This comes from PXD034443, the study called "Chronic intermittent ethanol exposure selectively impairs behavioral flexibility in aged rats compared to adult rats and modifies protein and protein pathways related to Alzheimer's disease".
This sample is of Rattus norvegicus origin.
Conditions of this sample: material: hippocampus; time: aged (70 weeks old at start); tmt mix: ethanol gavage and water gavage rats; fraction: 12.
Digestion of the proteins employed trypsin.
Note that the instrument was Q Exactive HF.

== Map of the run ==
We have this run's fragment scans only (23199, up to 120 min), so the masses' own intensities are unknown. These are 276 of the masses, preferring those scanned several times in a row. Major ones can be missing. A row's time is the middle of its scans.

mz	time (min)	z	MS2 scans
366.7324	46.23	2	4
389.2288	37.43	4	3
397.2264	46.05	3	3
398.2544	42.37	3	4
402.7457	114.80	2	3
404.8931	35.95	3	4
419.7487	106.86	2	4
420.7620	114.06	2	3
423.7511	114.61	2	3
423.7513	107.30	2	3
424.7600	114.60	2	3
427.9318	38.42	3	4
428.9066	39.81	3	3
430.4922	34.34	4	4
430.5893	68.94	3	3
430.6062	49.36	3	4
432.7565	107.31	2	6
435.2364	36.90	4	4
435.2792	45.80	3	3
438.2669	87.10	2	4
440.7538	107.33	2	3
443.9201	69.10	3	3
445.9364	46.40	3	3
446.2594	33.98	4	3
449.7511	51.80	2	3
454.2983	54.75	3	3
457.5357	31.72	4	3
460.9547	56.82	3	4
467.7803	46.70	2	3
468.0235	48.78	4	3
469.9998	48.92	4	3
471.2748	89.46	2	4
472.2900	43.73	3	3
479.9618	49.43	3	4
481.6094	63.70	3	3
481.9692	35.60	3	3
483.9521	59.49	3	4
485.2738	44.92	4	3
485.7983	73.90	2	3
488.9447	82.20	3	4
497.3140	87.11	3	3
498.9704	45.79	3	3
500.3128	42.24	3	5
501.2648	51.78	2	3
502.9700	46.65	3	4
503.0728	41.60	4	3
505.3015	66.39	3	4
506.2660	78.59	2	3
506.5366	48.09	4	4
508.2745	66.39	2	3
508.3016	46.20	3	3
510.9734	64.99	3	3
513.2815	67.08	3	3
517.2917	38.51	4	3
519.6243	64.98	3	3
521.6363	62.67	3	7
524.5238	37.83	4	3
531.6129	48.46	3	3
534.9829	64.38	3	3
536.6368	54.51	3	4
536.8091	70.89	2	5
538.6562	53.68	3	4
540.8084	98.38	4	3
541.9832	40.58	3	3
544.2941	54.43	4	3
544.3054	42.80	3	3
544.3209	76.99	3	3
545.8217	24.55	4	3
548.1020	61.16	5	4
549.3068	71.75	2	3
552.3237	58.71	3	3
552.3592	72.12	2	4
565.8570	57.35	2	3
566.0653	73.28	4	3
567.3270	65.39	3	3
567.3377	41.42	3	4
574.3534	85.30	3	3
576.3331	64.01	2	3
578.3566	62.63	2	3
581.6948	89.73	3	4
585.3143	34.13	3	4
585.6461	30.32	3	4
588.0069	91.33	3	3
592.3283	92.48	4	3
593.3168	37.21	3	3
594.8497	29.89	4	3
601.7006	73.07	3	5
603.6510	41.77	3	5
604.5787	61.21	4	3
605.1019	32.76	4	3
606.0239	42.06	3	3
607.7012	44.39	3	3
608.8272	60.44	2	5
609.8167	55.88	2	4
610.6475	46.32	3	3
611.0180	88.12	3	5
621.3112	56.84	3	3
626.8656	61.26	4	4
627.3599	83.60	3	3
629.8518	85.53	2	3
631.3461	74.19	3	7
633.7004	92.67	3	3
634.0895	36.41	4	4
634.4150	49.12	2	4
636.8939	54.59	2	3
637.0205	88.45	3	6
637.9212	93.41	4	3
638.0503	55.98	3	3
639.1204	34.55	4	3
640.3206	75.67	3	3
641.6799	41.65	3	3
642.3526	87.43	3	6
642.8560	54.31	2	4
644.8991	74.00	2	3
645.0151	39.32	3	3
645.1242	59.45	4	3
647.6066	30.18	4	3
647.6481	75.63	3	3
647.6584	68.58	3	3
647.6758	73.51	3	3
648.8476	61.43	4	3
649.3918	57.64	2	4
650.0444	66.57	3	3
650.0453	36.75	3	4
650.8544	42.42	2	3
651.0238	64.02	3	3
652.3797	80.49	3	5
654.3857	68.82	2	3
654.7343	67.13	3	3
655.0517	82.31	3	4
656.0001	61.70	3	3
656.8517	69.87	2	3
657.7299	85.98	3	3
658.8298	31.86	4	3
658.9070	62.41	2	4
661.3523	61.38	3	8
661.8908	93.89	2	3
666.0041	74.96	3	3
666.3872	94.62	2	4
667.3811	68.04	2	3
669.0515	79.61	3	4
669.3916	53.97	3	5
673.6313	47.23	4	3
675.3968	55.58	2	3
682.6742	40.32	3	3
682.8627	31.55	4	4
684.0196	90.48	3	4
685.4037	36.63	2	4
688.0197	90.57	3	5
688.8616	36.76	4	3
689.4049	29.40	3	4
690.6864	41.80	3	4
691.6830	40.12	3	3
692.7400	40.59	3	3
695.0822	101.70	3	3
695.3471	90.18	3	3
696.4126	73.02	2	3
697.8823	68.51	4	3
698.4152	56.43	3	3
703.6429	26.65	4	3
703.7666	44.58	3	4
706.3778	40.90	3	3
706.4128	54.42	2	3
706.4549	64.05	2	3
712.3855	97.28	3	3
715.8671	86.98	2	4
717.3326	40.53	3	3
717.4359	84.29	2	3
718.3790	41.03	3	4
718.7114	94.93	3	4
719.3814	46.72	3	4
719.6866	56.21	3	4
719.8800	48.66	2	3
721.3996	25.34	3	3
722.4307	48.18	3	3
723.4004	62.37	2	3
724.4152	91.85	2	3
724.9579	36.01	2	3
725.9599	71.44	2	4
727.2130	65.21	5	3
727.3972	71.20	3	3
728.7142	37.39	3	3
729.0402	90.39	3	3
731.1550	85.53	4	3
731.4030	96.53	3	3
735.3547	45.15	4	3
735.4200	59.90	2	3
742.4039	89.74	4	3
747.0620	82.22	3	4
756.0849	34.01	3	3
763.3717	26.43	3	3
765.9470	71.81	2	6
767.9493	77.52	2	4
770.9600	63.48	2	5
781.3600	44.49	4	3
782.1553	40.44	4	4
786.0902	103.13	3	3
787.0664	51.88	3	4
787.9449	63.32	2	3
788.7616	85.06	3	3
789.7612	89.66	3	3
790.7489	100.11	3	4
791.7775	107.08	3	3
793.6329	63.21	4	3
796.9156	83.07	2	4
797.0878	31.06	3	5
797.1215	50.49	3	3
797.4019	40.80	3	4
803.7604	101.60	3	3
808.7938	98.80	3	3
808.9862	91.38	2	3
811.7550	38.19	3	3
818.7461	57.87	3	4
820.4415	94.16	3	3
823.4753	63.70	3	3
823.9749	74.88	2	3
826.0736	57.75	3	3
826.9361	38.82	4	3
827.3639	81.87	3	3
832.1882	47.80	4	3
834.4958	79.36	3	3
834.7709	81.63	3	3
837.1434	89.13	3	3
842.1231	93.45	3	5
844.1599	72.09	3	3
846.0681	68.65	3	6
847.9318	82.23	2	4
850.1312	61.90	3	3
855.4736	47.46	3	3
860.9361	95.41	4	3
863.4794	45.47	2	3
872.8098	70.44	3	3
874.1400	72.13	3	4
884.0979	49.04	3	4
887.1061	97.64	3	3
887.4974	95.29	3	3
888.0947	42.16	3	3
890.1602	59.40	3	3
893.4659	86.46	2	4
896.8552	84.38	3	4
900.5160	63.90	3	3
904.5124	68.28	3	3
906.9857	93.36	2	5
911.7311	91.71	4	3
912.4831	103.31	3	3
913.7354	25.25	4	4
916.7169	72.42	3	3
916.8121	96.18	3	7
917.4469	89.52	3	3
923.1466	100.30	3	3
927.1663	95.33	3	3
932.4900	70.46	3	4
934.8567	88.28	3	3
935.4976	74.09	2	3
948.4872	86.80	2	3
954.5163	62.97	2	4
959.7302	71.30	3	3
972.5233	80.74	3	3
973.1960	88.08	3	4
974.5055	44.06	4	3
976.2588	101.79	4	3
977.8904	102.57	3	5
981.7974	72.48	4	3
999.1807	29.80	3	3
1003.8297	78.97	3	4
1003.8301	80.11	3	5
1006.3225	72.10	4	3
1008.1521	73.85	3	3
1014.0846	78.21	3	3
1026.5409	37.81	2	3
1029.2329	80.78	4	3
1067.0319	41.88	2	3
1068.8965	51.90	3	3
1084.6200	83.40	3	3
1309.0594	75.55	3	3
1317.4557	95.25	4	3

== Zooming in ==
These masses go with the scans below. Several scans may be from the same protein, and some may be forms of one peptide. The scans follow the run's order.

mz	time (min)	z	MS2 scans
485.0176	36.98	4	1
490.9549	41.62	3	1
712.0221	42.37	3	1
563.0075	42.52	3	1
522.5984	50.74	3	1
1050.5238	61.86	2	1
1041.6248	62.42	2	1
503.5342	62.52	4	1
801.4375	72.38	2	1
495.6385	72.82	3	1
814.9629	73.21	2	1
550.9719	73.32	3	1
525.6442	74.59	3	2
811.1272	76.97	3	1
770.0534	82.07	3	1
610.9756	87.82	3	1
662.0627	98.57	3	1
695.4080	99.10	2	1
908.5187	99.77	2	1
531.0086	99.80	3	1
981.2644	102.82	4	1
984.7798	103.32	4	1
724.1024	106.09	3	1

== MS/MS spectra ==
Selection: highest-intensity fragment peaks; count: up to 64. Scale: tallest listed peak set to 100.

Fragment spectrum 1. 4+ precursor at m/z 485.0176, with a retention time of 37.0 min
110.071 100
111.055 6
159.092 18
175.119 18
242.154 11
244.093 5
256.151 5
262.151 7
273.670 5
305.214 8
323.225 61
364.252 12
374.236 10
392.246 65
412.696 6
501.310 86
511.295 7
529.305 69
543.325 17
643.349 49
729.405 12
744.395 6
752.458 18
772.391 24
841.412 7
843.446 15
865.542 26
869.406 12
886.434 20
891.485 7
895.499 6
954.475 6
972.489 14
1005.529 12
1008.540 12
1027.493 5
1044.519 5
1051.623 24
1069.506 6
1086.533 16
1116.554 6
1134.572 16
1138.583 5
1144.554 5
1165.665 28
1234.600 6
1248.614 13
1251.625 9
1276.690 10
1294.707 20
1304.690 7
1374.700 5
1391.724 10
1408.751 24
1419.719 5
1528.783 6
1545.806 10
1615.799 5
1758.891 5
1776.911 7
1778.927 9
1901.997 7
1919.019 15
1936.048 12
Identified fragments: none
Top hit: not identified

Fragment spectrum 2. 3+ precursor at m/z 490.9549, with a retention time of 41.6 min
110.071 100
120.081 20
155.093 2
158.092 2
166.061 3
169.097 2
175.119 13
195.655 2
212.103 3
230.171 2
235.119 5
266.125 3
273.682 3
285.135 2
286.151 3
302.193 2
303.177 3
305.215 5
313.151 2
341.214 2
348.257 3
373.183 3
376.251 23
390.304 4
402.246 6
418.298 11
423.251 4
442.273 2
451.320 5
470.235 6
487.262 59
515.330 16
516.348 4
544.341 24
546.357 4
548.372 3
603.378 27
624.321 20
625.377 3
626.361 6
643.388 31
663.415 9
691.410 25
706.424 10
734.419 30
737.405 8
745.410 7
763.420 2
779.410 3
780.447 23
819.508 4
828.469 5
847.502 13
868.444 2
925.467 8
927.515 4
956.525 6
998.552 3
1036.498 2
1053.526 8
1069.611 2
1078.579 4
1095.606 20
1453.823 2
Identified fragments:
ion	m/z
imm. H	110.071
y5	643.388
b4	691.410
b3	544.341
y6	780.447
b1	376.251
imm. F	120.081
y9	1095.606
y4	515.330
y1	175.119
a4	663.415
y5-NH3	626.361
b6	956.525
y3	402.246
whole tag	305.215
b5	828.469
a3	516.348
y7	927.515
y9-NH3	1078.579
y2-NH3	286.151
internal-HQ	266.125
y8	998.552
y2	303.177
a1	348.257
internal-PA	169.097
internal-FH	285.135
y1-NH3	158.092
b7	1069.611
y6-NH3	763.420
Top hit: (tmtpro)-APAFHQLVQR (secure)
Likely interfering peptide: (tmtpro)-IQGMLHPNTR, charge 3, m/z 490.94; its peaks: y4 487.262, b2 546.357, b3 603.378, y5 624.321, b4 734.419, y6 737.405, b5 847.502, y7 868.444, y8 925.467, y9 1053.526

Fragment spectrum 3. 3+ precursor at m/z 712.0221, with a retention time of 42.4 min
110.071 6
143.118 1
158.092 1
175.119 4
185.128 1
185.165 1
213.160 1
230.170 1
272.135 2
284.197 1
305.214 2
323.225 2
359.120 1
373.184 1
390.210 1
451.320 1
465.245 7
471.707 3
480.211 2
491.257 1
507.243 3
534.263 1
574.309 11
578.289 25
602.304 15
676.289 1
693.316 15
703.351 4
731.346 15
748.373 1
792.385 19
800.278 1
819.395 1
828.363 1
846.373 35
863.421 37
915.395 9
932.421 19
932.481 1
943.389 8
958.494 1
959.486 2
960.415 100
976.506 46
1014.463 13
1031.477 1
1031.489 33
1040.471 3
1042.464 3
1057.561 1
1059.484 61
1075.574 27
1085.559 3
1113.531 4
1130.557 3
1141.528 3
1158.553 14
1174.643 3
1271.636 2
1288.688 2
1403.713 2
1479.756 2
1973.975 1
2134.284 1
Identified fragments:
ion	m/z
b5	960.415
b6	1059.484
y9	976.506
y8	863.421
b4	846.373
a6	1031.489
y10	1075.574
y5	578.289
a5	932.421
y7	792.385
y6	693.316
b3	731.346
b2	602.304
b7	1158.553
a2	574.309
b5-NH3	943.389
b1	465.245
imm. H	110.071
y1	175.119
a3	703.351
b6-NH3	1042.464
a7	1130.557
y11	1174.643
b5-H2O²⁺	471.707
b7-NH3	1141.528
b8	1271.636
y12	1288.688
y13	1403.713
y9-NH3	959.486
whole tag	305.214
y2-NH3	272.135
y4	491.257
y6-NH3	676.289
y10-H2O	1057.561
y3-NH3	373.184
y3	390.210
y1-NH3	158.092
internal-LA	185.128
internal-VL-CO	185.165
internal-VL	213.160
internal-VLA	284.197
b4-H2O	828.363
y9-H2O	958.494
internal-EDN	359.120
Top hit: (tmtpro)-C(cam)HEDNVVLAVDSTTNR (secure)

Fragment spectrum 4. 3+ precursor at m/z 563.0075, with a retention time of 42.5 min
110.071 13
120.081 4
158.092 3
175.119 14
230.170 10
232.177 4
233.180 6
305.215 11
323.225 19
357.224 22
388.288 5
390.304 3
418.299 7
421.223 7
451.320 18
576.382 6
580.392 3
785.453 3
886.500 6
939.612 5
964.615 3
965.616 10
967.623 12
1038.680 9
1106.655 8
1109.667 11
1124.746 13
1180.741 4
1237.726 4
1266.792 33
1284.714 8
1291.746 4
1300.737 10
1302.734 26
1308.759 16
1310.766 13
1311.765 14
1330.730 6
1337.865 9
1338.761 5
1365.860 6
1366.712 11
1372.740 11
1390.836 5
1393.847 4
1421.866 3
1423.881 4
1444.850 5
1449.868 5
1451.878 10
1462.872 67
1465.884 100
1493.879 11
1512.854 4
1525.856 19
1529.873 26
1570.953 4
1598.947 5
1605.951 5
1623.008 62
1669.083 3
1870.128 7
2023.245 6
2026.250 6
Identified fragments:
ion	m/z
b6	1266.792
y3-CH4SO	357.224
y1	175.119
whole tag	305.215
a7	1337.865
b4	1038.680
y3	421.223
y8-CH4SO	886.500
b5²⁺	576.382
b7	1365.860
b3	939.612
y7-CH4SO	785.453
y1-NH3	158.092
Top hit: (tmtpro)-K(tmtpro)TTVLDVM(ox)R (probable)

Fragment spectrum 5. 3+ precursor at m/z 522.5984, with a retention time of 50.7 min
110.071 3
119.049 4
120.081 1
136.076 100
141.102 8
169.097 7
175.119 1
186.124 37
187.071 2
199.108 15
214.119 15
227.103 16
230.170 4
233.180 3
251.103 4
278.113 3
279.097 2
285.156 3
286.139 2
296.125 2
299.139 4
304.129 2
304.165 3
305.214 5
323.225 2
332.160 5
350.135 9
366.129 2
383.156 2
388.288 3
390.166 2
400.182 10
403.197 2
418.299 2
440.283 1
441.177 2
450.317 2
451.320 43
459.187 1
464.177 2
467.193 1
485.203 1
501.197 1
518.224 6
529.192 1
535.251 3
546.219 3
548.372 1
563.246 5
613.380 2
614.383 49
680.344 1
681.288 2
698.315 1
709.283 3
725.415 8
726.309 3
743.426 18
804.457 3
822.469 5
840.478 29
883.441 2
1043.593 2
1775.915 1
Identified fragments:
ion	m/z
imm. Y	136.076
y2	614.383
y1	451.320
a2	186.124
y4	840.478
y3	743.426
internal-PE	227.103
b2	214.119
internal-PE-CO	199.108
b4	400.182
internal-ADY	350.135
y3-H2O	725.415
whole tag	305.214
b5	563.246
y4-H2O	822.469
internal-DY-CO	251.103
b6	726.309
a5	535.251
b3	285.156
b5-NH3	546.219
b6-NH3	709.283
internal-YPE	390.166
b4-NH3	383.156
internal-VAD	286.139
internal-AD	187.071
internal-DY	279.097
a6	698.315
Top hit: NVADYYPEYK(tmtpro) (secure)

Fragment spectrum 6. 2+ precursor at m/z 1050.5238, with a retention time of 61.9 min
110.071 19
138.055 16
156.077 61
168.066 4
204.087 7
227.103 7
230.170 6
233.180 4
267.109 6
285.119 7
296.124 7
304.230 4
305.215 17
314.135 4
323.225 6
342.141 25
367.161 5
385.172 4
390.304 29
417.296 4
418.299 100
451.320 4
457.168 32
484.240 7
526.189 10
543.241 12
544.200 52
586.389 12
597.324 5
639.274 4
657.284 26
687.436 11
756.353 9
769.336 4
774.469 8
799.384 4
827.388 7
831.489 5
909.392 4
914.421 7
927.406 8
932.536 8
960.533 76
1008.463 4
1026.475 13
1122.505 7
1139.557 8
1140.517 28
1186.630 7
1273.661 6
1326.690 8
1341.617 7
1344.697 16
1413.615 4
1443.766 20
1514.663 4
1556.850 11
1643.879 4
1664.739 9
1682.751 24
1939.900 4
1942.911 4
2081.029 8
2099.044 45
Identified fragments:
ion	m/z
b1	418.299
b7	960.533
y1	156.077
y5	544.200
y4	457.168
a1	390.304
y11	1140.517
y6	657.284
y3	342.141
y17	1682.751
b12	1443.766
imm. H	110.071
whole tag	305.215
b11	1344.697
b3	586.389
internal-PATSGE	543.241
b4	687.436
b13	1556.850
y5-H2O	526.189
y17-H2O	1664.739
y7	756.353
b11-H2O	1326.690
a7	932.536
b5	774.469
y9	914.421
b9	1186.630
y11-H2O	1122.505
internal-PESAV	484.240
y2	285.119
internal-EP	227.103
internal-PES-H2O	296.124
y8	827.388
b10	1273.661
y2-H2O	267.109
b6	831.489
internal-PESAVI	597.324
y6-H2O	639.274
internal-PES	314.135
internal-PESA	385.172
y14	1413.615
b14	1643.879
y15	1514.663
Top hit: (tmtpro)-LPATSGEPESAVISN(deam)GEH (secure)

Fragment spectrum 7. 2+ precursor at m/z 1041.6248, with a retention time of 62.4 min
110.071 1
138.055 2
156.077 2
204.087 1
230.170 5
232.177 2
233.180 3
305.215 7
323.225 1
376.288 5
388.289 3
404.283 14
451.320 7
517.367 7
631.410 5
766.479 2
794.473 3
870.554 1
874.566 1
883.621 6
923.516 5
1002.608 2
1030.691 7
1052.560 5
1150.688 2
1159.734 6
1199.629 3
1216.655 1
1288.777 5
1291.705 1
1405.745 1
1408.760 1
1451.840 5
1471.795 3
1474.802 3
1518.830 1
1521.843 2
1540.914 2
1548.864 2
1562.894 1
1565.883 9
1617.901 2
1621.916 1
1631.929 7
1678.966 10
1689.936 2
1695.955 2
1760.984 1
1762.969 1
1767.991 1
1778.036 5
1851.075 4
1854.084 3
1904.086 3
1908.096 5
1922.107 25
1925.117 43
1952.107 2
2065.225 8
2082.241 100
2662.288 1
Identified fragments:
ion	m/z
parent	2082.241
b1	404.283
y8	1678.966
y7	1565.883
y3	1030.691
b8	1631.929
whole tag	305.215
b2	517.367
y1	451.320
y4	1159.734
y2	883.621
y6	1451.840
a1	376.288
y5	1288.777
b6	1052.560
b3	631.410
b5	923.516
b7	1199.629
b4	794.473
a4	766.479
y7-NH3	1548.864
Top hit: (tmtpro)-VINYEEFK(tmtpro)K(tmtpro) (secure)

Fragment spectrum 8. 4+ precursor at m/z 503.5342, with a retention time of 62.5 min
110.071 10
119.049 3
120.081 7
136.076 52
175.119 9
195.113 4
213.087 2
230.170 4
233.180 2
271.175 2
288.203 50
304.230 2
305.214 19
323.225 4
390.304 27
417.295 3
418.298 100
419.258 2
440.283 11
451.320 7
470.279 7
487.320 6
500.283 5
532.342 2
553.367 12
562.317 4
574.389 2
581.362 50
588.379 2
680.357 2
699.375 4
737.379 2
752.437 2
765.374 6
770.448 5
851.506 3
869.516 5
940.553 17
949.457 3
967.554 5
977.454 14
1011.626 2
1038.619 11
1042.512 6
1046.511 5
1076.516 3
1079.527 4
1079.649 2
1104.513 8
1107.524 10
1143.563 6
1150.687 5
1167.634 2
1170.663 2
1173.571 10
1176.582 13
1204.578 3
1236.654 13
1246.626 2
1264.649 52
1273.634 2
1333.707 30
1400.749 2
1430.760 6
Identified fragments: none
Top hit: unidentified

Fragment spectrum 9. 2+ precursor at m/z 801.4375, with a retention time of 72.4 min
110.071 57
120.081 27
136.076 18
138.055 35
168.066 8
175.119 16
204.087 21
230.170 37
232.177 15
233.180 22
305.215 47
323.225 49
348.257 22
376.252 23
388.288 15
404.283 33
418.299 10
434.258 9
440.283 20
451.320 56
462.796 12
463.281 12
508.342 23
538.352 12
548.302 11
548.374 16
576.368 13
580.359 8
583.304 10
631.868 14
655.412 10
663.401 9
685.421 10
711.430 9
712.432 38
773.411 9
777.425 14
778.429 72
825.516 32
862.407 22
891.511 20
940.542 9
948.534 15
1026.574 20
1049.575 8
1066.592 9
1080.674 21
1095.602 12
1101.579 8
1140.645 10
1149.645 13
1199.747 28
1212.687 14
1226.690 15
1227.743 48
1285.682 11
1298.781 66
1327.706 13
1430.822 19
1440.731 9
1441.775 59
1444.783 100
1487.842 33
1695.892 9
Identified fragments: none
Top hit: not identified
Seems to contain ions of: (tmtpro)-ASLSDIGFGK(tmtpro), charge 2, m/z 801.97; its peaks: y1 451.320, b2 463.281, y2 508.342, b3 576.368, y3 655.412, b4 663.401, y4 712.432, b5 778.429, y5 825.516, b6 891.511, y6 940.542, b7 948.534, b8 1095.602

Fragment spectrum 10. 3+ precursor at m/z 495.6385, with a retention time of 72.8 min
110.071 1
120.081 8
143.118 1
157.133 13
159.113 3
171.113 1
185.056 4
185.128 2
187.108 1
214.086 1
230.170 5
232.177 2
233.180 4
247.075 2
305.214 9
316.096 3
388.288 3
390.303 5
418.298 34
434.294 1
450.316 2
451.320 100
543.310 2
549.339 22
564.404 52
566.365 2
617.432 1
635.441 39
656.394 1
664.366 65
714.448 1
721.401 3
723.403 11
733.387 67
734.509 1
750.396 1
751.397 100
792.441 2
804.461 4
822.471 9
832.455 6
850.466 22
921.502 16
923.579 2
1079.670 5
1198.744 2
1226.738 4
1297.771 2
Identified fragments:
ion	m/z
y1	451.320
b4	751.397
b4-H2O	733.387
b3	664.366
y2	564.404
y3	635.441
b1	418.298
b2	549.339
b5	850.466
b6	921.502
internal-AL-CO	157.133
a4	723.403
a5	822.471
whole tag	305.214
b5-H2O	832.455
a1	390.303
internal-SV-CO	159.113
internal-AL	185.128
internal-MD	247.075
internal-VA-CO	143.118
internal-SV	187.108
y1-NH3	434.294
internal-VA	171.113
y4	734.509
y3-H2O	617.432
Top hit: (tmtpro)-LMDSVALK(tmtpro) (secure)

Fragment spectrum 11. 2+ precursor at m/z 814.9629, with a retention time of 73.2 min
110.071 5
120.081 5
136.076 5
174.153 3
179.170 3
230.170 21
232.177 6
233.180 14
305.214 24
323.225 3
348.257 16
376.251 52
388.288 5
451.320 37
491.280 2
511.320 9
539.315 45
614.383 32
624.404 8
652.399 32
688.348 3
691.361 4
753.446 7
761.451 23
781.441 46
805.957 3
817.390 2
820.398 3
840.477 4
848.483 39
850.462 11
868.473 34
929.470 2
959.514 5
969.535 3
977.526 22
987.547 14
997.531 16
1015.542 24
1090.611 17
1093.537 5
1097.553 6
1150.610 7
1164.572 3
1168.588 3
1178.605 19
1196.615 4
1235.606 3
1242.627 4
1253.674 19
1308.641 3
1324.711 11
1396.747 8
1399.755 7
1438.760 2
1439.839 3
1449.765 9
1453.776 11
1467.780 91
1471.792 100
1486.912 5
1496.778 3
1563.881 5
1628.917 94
Identified fragments:
ion	m/z
parent	1628.917
b1	376.251
b4	781.441
b2	539.315
y4	848.483
y1	451.320
b5	868.473
y2	614.383
b3	652.399
whole tag	305.214
b6	1015.542
y3	761.451
y5	977.526
b7	1178.605
y7	1253.674
y6	1090.611
a1	348.257
b6-H2O	997.531
a6	987.547
b5-H2O	850.462
a2	511.320
a3	624.404
a4	753.446
a7	1150.610
imm. Y	136.076
y5-H2O	959.514
imm. F	120.081
a5	840.477
parent-H2O²⁺	805.957
Top hit: (tmtpro)-AYLESFYK(tmtpro) (secure)

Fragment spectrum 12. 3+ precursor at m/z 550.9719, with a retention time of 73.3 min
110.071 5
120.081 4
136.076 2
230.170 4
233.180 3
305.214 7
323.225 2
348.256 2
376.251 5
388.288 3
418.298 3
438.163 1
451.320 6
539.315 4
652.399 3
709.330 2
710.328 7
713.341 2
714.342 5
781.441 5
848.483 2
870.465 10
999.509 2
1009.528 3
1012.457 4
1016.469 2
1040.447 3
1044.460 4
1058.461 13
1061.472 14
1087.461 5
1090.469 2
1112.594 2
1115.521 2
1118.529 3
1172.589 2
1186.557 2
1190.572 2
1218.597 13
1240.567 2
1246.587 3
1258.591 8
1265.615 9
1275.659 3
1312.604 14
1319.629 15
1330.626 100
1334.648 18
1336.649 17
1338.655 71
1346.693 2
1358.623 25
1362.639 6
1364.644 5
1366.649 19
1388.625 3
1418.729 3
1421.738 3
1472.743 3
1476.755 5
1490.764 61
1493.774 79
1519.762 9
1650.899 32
Identified fragments:
ion	m/z
parent	1650.899
whole tag	305.214
y1	451.320
b1	376.251
imm. F	120.081
b2	539.315
y7	1275.659
b3	652.399
imm. Y	136.076
a1	348.256
y4	848.483
y5	999.509
y6	1112.594
Top hit: (tmtpro)-AYLESFYK(tmtpro) and a sodium ion in place of a proton (+21.982 Da), position not fixed by the fragments (uncertain)

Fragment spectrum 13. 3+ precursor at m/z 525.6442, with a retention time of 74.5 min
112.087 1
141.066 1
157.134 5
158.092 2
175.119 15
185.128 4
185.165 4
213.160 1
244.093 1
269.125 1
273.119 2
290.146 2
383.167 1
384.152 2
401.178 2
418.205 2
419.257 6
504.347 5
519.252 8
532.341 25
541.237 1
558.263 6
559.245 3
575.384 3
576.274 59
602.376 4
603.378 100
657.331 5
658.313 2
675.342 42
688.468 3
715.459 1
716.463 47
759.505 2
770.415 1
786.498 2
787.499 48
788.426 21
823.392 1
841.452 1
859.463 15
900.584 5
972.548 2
Identified fragments:
ion	m/z
b4	603.378
y5	576.274
b6	787.499
b5	716.463
y6	675.342
b3	532.341
y7	788.426
y8	859.463
y1	175.119
y4	519.252
y5-H2O	558.263
b2	419.257
b7	900.584
y6-H2O	657.331
internal-LA-CO	157.134
a3	504.347
internal-LV-CO	185.165
internal-LA	185.128
a4	575.384
y5-NH3	559.245
a5	688.468
y3	418.205
y1-NH3	158.092
y3-NH3	401.178
y2	290.146
y9	972.548
y2-NH3	273.119
y6-NH3	658.313
a6	759.505
y7-H2O	770.415
y8-H2O	841.452
internal-LV	213.160
internal-QD	244.093
imm. R-NH3	112.087
Top hit: (tmtpro)-GGLALALVGTQDR (secure)

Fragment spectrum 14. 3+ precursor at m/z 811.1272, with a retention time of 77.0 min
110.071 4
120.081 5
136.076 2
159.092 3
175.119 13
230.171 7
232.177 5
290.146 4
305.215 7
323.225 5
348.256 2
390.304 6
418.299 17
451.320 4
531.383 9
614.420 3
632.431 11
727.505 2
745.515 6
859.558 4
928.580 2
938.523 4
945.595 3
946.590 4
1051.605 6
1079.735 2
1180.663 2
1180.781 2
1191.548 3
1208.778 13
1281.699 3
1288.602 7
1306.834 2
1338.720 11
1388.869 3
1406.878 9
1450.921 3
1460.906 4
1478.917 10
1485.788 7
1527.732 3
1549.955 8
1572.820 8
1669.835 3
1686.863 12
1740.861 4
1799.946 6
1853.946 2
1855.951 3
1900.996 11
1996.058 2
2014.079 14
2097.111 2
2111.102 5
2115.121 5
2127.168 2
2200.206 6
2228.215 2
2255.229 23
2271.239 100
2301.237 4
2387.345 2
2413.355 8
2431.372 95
Identified fragments:
ion	m/z
parent	2431.372
b1	418.299
y15	2014.079
y1	175.119
y12	1686.863
y9	1338.720
b3	632.431
y14	1900.996
b2	531.383
y11	1572.820
whole tag	305.215
y10	1485.788
y6	1051.605
b4	745.515
a1	390.304
y13	1799.946
imm. F	120.081
y5	938.523
b5	859.558
y2	290.146
b6	946.590
y8	1281.699
b3-H2O	614.420
y12-NH3	1669.835
b6-H2O	928.580
y15-H2O	1996.058
b4-H2O	727.505
Top hit: (tmtpro)-IITINSFGTELSK(tmtpro)EDR (probable)

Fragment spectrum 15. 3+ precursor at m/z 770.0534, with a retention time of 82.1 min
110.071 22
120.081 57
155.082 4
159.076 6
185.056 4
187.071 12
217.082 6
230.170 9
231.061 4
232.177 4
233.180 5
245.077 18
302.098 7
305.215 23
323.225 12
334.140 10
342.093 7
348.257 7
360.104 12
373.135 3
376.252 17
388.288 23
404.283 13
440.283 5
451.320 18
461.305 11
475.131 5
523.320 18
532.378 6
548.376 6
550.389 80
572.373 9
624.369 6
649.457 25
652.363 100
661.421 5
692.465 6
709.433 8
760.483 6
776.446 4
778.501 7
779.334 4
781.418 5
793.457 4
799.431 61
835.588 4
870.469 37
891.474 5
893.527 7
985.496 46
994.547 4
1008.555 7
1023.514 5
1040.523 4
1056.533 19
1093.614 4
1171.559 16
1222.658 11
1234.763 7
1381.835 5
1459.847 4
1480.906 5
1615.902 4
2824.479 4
Identified fragments:
ion	m/z
b3	652.363
y2	550.389
b4	799.431
imm. F	120.081
b6	985.496
b5	870.469
y3	649.457
whole tag	305.215
b7	1056.533
internal-DE	245.077
b2	523.320
b1	376.252
b8	1171.559
internal-AD	187.071
internal-DED	360.104
internal-FAD	334.140
y6	1008.555
y4	778.501
internal-DED-H2O	342.093
a1	348.257
y5	893.527
internal-DAD	302.098
y4-H2O	760.483
y2-H2O	532.378
internal-DE-CO	217.082
internal-AD-CO	159.076
a3	624.369
internal-DEDD	475.131
internal-EVK(tmtpro)	661.421
b4-H2O	781.418
internal-DEVK(tmtpro)	776.446
internal-DD	231.061
internal-ADAD	373.135
Top hit: (tmtpro)-AFEFADADEDDEVK(tmtpro)V (secure)

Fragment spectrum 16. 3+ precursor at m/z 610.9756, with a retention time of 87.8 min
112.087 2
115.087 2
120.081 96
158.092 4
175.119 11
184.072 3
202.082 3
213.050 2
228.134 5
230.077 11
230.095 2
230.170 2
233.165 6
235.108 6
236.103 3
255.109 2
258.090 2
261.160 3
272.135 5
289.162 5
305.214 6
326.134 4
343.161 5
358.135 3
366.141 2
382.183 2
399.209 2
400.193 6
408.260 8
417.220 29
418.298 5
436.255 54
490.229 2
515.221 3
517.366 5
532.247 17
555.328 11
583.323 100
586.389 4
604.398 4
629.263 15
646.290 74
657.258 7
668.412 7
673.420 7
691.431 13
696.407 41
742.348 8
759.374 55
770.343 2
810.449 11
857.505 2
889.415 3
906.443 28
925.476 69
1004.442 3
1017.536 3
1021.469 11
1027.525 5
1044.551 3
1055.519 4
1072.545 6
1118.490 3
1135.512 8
Identified fragments:
ion	m/z
b2	583.323
imm. F	120.081
y5	646.290
b5	925.476
y6	759.374
b1	436.255
b3	696.407
y3	417.220
y7	906.443
y4	532.247
y5-NH3	629.263
y1	175.119
a2	555.328
y8	1021.469
internal-ND	230.077
b4	810.449
y6-NH3	742.348
a1	408.260
y9	1135.512
a3	668.412
y3-NH3	400.193
whole tag	305.214
internal-FL-CO	233.165
b6	1072.545
y2-NH3	272.135
internal-LN	228.134
internal-LND	343.161
y2	289.162
b6-NH3	1055.519
y1-NH3	158.092
internal-ND-CO	202.082
y7-NH3	889.415
a6	1044.551
y9-NH3	1118.490
y4-NH3	515.221
internal-FL	261.160
internal-NDQ	358.135
y8-NH3	1004.442
internal-FLND	490.229
y3-H2O	399.209
imm. R-NH3	112.087
Top hit: (tmtpro)-MFLNDFLNDQNR (secure)

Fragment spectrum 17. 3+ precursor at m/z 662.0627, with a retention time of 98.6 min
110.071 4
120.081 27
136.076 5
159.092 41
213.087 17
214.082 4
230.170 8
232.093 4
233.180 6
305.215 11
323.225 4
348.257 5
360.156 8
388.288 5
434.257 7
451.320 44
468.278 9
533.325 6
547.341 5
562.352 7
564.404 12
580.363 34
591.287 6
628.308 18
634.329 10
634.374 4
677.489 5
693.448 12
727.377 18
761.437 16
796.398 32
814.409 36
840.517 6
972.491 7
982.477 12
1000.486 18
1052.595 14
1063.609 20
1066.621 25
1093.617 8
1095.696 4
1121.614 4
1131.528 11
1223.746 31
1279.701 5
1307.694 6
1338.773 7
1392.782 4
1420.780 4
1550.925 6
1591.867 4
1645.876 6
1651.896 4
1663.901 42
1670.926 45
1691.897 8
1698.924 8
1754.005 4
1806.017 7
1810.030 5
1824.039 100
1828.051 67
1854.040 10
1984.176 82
Identified fragments: none
Top hit: unidentified

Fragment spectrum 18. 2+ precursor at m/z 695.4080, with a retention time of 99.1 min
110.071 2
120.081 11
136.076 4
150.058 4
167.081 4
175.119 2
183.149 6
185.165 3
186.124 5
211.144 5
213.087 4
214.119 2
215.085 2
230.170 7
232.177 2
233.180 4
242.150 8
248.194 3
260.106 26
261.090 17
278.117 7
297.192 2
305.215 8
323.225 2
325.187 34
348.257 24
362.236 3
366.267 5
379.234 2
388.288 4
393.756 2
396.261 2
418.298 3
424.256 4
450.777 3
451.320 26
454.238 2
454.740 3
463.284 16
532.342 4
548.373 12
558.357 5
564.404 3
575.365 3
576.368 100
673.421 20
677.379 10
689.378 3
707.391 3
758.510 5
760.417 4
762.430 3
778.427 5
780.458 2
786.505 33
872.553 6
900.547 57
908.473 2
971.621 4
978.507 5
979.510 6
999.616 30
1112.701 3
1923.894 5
Identified fragments:
ion	m/z
b3	576.368
b6	900.547
internal-PLN	325.187
b5	786.505
b7	999.616
y2-H2O	260.106
b4	673.421
y2-NH3	261.090
b2	463.284
a3	548.373
whole tag	305.215
internal-IQ	242.150
y2	278.117
a6	872.553
internal-LP-CO	183.149
b3-H2O	558.357
internal-LP	211.144
a5	758.510
internal-NV-CO	186.124
y1	150.058
a7	971.621
internal-PLNV	424.256
b8	1112.701
b1	362.236
internal-NV	214.119
Top hit: (tmtpro)-GTLPLNVIQM (secure)

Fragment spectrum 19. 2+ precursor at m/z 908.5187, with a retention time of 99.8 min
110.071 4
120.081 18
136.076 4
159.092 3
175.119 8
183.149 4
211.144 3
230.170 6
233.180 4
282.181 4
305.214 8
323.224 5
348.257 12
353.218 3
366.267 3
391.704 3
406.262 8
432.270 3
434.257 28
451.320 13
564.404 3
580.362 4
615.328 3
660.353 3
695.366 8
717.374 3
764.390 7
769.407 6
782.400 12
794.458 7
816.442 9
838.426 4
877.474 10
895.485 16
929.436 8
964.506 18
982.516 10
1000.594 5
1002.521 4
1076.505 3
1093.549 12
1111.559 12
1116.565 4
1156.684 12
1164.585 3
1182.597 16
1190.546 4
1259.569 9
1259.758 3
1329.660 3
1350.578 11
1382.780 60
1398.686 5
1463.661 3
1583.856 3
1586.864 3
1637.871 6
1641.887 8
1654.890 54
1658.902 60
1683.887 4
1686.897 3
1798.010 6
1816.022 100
Identified fragments:
ion	m/z
parent	1816.022
y12	1382.780
b1	434.257
y10	1156.684
b5	816.442
a1	406.262
y1	175.119
whole tag	305.214
y8	1000.594
b6	1002.521
b7	1116.565
imm. W	159.092
b3	660.353
b4	717.374
Top hit: (tmtpro)-EPEGVWNLLSIVR (secure)

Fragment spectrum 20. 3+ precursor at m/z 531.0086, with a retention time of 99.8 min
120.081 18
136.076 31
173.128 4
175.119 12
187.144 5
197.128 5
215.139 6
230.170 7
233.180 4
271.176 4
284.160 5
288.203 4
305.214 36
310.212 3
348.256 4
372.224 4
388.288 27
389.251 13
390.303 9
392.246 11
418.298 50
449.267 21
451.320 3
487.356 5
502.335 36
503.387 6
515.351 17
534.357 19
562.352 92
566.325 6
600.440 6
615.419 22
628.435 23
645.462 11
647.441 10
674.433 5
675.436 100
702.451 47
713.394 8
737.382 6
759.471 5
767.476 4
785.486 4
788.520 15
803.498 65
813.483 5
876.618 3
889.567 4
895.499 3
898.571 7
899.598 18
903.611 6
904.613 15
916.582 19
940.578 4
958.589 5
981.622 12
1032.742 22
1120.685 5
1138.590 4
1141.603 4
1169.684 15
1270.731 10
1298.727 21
Identified fragments:
ion	m/z
b4	675.436
b3	562.352
y7	803.498
y6	702.451
y4	502.335
whole tag	305.214
y5	615.419
b2	449.267
y8	916.582
a3	534.357
b5	788.520
y3	389.251
y1	175.119
b1	392.246
a4	647.441
y8-H2O	898.571
internal-LT	215.139
b7-H2O	958.589
internal-LT-CO	187.144
internal-LT-H2O	197.128
y7-H2O	785.486
b6	889.567
y3-NH3	372.224
y2	288.203
y2-NH3	271.176
Top hit: (tmtpro)-SGLLLTSILTLR (secure)

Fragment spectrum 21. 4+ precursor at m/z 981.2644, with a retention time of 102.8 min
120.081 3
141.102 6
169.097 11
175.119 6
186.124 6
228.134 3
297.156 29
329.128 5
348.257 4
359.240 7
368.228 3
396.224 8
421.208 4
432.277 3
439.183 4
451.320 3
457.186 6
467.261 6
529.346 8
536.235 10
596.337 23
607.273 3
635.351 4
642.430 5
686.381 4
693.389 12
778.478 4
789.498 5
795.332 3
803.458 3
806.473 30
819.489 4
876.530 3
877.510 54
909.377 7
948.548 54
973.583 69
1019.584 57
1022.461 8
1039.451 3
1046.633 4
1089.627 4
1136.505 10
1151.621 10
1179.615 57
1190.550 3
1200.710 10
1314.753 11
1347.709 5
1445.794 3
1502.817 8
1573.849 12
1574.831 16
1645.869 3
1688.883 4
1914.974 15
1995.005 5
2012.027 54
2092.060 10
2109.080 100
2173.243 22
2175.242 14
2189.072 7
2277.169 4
Identified fragments:
ion	m/z
y20	2109.080
y9	973.583
b9	1179.615
b8	1019.584
y19	2012.027
b6	877.510
b7	948.548
b5	806.473
internal-PAQ	297.156
b3	596.337
b13	1574.831
y18	1914.974
y15	1573.849
b4	693.389
y12	1314.753
internal-PA	169.097
a9	1151.621
internal-PPPED	536.235
y11	1200.710
y20-NH3	2092.060
internal-PAQV	396.224
y14	1502.817
y5	529.346
y3	359.240
internal-PAQVA	467.261
internal-PA-CO	141.102
y1	175.119
internal-C(cam)PAQ	457.186
y6	642.430
internal-AC(cam)P	329.128
y7	789.498
y19-NH3	1995.005
b11	1347.709
y22	2277.169
internal-PPPE	421.208
internal-PPED	439.183
a5	778.478
y16	1688.883
imm. F	120.081
y8	876.530
b14	1645.869
y13	1445.794
internal-QV	228.134
internal-PPPEDA	607.273
Top hit: (tmtpro)-GSFPLAAAC(cam)PAQVAPAPPPEDAGMNLNPSFLGIALR (secure)

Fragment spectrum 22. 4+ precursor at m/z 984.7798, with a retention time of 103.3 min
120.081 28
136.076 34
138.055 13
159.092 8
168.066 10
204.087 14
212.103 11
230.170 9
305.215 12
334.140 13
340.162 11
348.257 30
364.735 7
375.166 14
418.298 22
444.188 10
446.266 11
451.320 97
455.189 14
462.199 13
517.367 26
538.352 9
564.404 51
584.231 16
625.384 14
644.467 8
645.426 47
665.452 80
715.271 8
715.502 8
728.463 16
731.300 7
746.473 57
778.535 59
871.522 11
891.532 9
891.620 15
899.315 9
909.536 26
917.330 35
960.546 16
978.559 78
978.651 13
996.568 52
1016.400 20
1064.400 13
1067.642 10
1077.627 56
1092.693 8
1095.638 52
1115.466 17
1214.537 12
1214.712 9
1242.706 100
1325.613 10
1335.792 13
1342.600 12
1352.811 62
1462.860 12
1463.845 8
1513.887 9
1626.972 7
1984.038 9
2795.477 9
Identified fragments:
ion	m/z
b8	1242.706
y1	451.320
y3	665.452
b6-H2O	978.559
y9	1352.811
y4	778.535
b4	746.473
b7-H2O	1077.627
b6	996.568
b7	1095.638
y2	564.404
b3	645.426
imm. Y	136.076
imm. F	120.081
b2	517.367
b5	909.536
b1	418.298
internal-PNQDE	584.231
b4-H2O	728.463
y5	891.620
internal-PNQD	455.189
internal-PYN	375.166
y9-NH3	1335.792
internal-PYNS	462.199
y6	978.651
whole tag	305.215
y10-H2O	1462.860
internal-PN	212.103
internal-PNQ	340.162
a7	1067.642
b5-H2O	891.532
a8	1214.712
y10-NH3	1463.845
y7	1092.693
internal-PNQDEM	715.271
Top hit: (tmtpro)-LVQTYSVFPNQDEMSDVVVQPYNSLLTLK(tmtpro) (secure)

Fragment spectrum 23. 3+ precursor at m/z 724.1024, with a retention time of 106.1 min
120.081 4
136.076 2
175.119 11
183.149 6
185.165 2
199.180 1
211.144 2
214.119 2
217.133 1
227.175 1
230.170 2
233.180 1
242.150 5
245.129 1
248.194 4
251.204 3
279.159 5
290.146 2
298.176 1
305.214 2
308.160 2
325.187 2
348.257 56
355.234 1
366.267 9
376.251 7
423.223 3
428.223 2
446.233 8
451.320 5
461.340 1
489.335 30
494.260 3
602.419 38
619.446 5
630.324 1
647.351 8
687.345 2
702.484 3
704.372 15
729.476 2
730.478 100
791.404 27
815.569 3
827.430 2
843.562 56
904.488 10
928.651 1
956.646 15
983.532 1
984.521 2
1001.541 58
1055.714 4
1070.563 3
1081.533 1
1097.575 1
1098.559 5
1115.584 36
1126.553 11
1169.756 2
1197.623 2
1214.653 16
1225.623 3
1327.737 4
Identified fragments:
ion	m/z
b4	730.478
y9	1001.541
a1	348.257
b5	843.562
b3	602.419
y10	1115.584
b2	489.335
y7	791.404
y11	1214.653
b6	956.646
y6	704.372
y1	175.119
y8	904.488
y5	647.351
b1	376.251
internal-PL-CO	183.149
internal-LQ	242.150
y10-NH3	1098.559
imm. F	120.081
b7	1055.714
y12	1327.737
a4	702.484
a5	815.569
internal-PL	211.144
y9-NH3	984.521
y11-NH3	1197.623
whole tag	305.214
b8	1169.756
internal-NPL	325.187
y2	290.146
y6-NH3	687.345
internal-VN	214.119
internal-IL	227.175
y5-NH3	630.324
internal-IL-CO	199.180
internal-PLS	298.176
y9-H2O	983.532
a2	461.340
internal-ILQ	355.234
internal-PF-CO	217.133
y10-H2O	1097.575
a6	928.651
internal-PF	245.129
Top hit: (tmtpro)-AILQLLVNPLSGPFIDR (secure)

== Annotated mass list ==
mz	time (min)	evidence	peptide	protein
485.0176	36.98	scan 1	not assigned	-
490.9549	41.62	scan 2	(tmtpro)-APAFHQLVQR	Zswim8
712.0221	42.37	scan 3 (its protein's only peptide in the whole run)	(tmtpro)-C(cam)HEDNVVLAVDSTTNR	Eif2b5 (rests on one peptide)
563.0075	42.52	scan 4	(tmtpro)-K(tmtpro)TTVLDVM(ox)R	Tubg1
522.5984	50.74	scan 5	NVADYYPEYK(tmtpro)	Atp6v0d1
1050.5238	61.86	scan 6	(tmtpro)-LPATSGEPESAVISN(deam)GEH	Hmgcs1
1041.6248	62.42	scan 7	(tmtpro)-VINYEEFK(tmtpro)K(tmtpro)	Tppp3
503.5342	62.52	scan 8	not assigned	-
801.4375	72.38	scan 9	not assigned	-
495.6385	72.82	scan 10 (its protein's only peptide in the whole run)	(tmtpro)-LMDSVALK(tmtpro)	Czib (rests on one peptide)
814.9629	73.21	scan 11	(tmtpro)-AYLESFYK(tmtpro)	Atp6v0d1
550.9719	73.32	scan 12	(tmtpro)-AYLESFYK(tmtpro) with a sodium ion in place of a proton (+21.982 Da) (unlocalised) (only a guess)	Atp6v0d1, if the peptide is right
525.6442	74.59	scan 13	(tmtpro)-GGLALALVGTQDR	Agap2
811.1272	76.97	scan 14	(tmtpro)-IITINSFGTELSK(tmtpro)EDR	Atp6v0d1
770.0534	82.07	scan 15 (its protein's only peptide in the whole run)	(tmtpro)-AFEFADADEDDEVK(tmtpro)V	Cdc42ep1 (rests on one peptide)
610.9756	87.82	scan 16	(tmtpro)-MFLNDFLNDQNR	Hmgcs1
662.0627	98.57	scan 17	not assigned	-
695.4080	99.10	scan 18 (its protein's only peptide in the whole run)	(tmtpro)-GTLPLNVIQM	Shisa6 (rests on one peptide)
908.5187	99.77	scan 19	(tmtpro)-EPEGVWNLLSIVR	Zswim8
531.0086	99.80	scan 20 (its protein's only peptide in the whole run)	(tmtpro)-SGLLLTSILTLR	Mag (rests on one peptide)
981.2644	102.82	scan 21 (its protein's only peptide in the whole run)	(tmtpro)-GSFPLAAAC(cam)PAQVAPAPPPEDAGMNLNPSFLGIALR	Plpp6 (rests on one peptide)
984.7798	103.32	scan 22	(tmtpro)-LVQTYSVFPNQDEMSDVVVQPYNSLLTLK(tmtpro)	Tubg1
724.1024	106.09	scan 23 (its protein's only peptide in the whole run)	(tmtpro)-AILQLLVNPLSGPFIDR	Slc18a3 (rests on one peptide)

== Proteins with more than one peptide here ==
- Scans 2 and 19: 2 peptides of Zinc finger, SWIM-type containing 8 (Zswim8, A0A8I6B124). These scans cover residues 343-355 and 1756-1765 of its 1839 residues.
- Scans 4 and 22: 2 peptides of Tubulin gamma-1 chain (Tubg1, P83888). These scans cover residues 165-193 and 287-295 of its 451 residues.
- Scans 5, 11 and 14: 3 peptides of ATPase H+ transporting V0 subunit D1 (Atp6v0d1, F7FFW7). These scans cover residues 250-257, 284-299 and 328-337 of its 413 residues. Scan 12 may belong here too.
- Scans 6 and 16: 2 peptides of Hydroxymethylglutaryl-CoA synthase, cytoplasmic (Hmgcs1, P17425). These scans cover residues 278-289 and 503-520 of its 520 residues.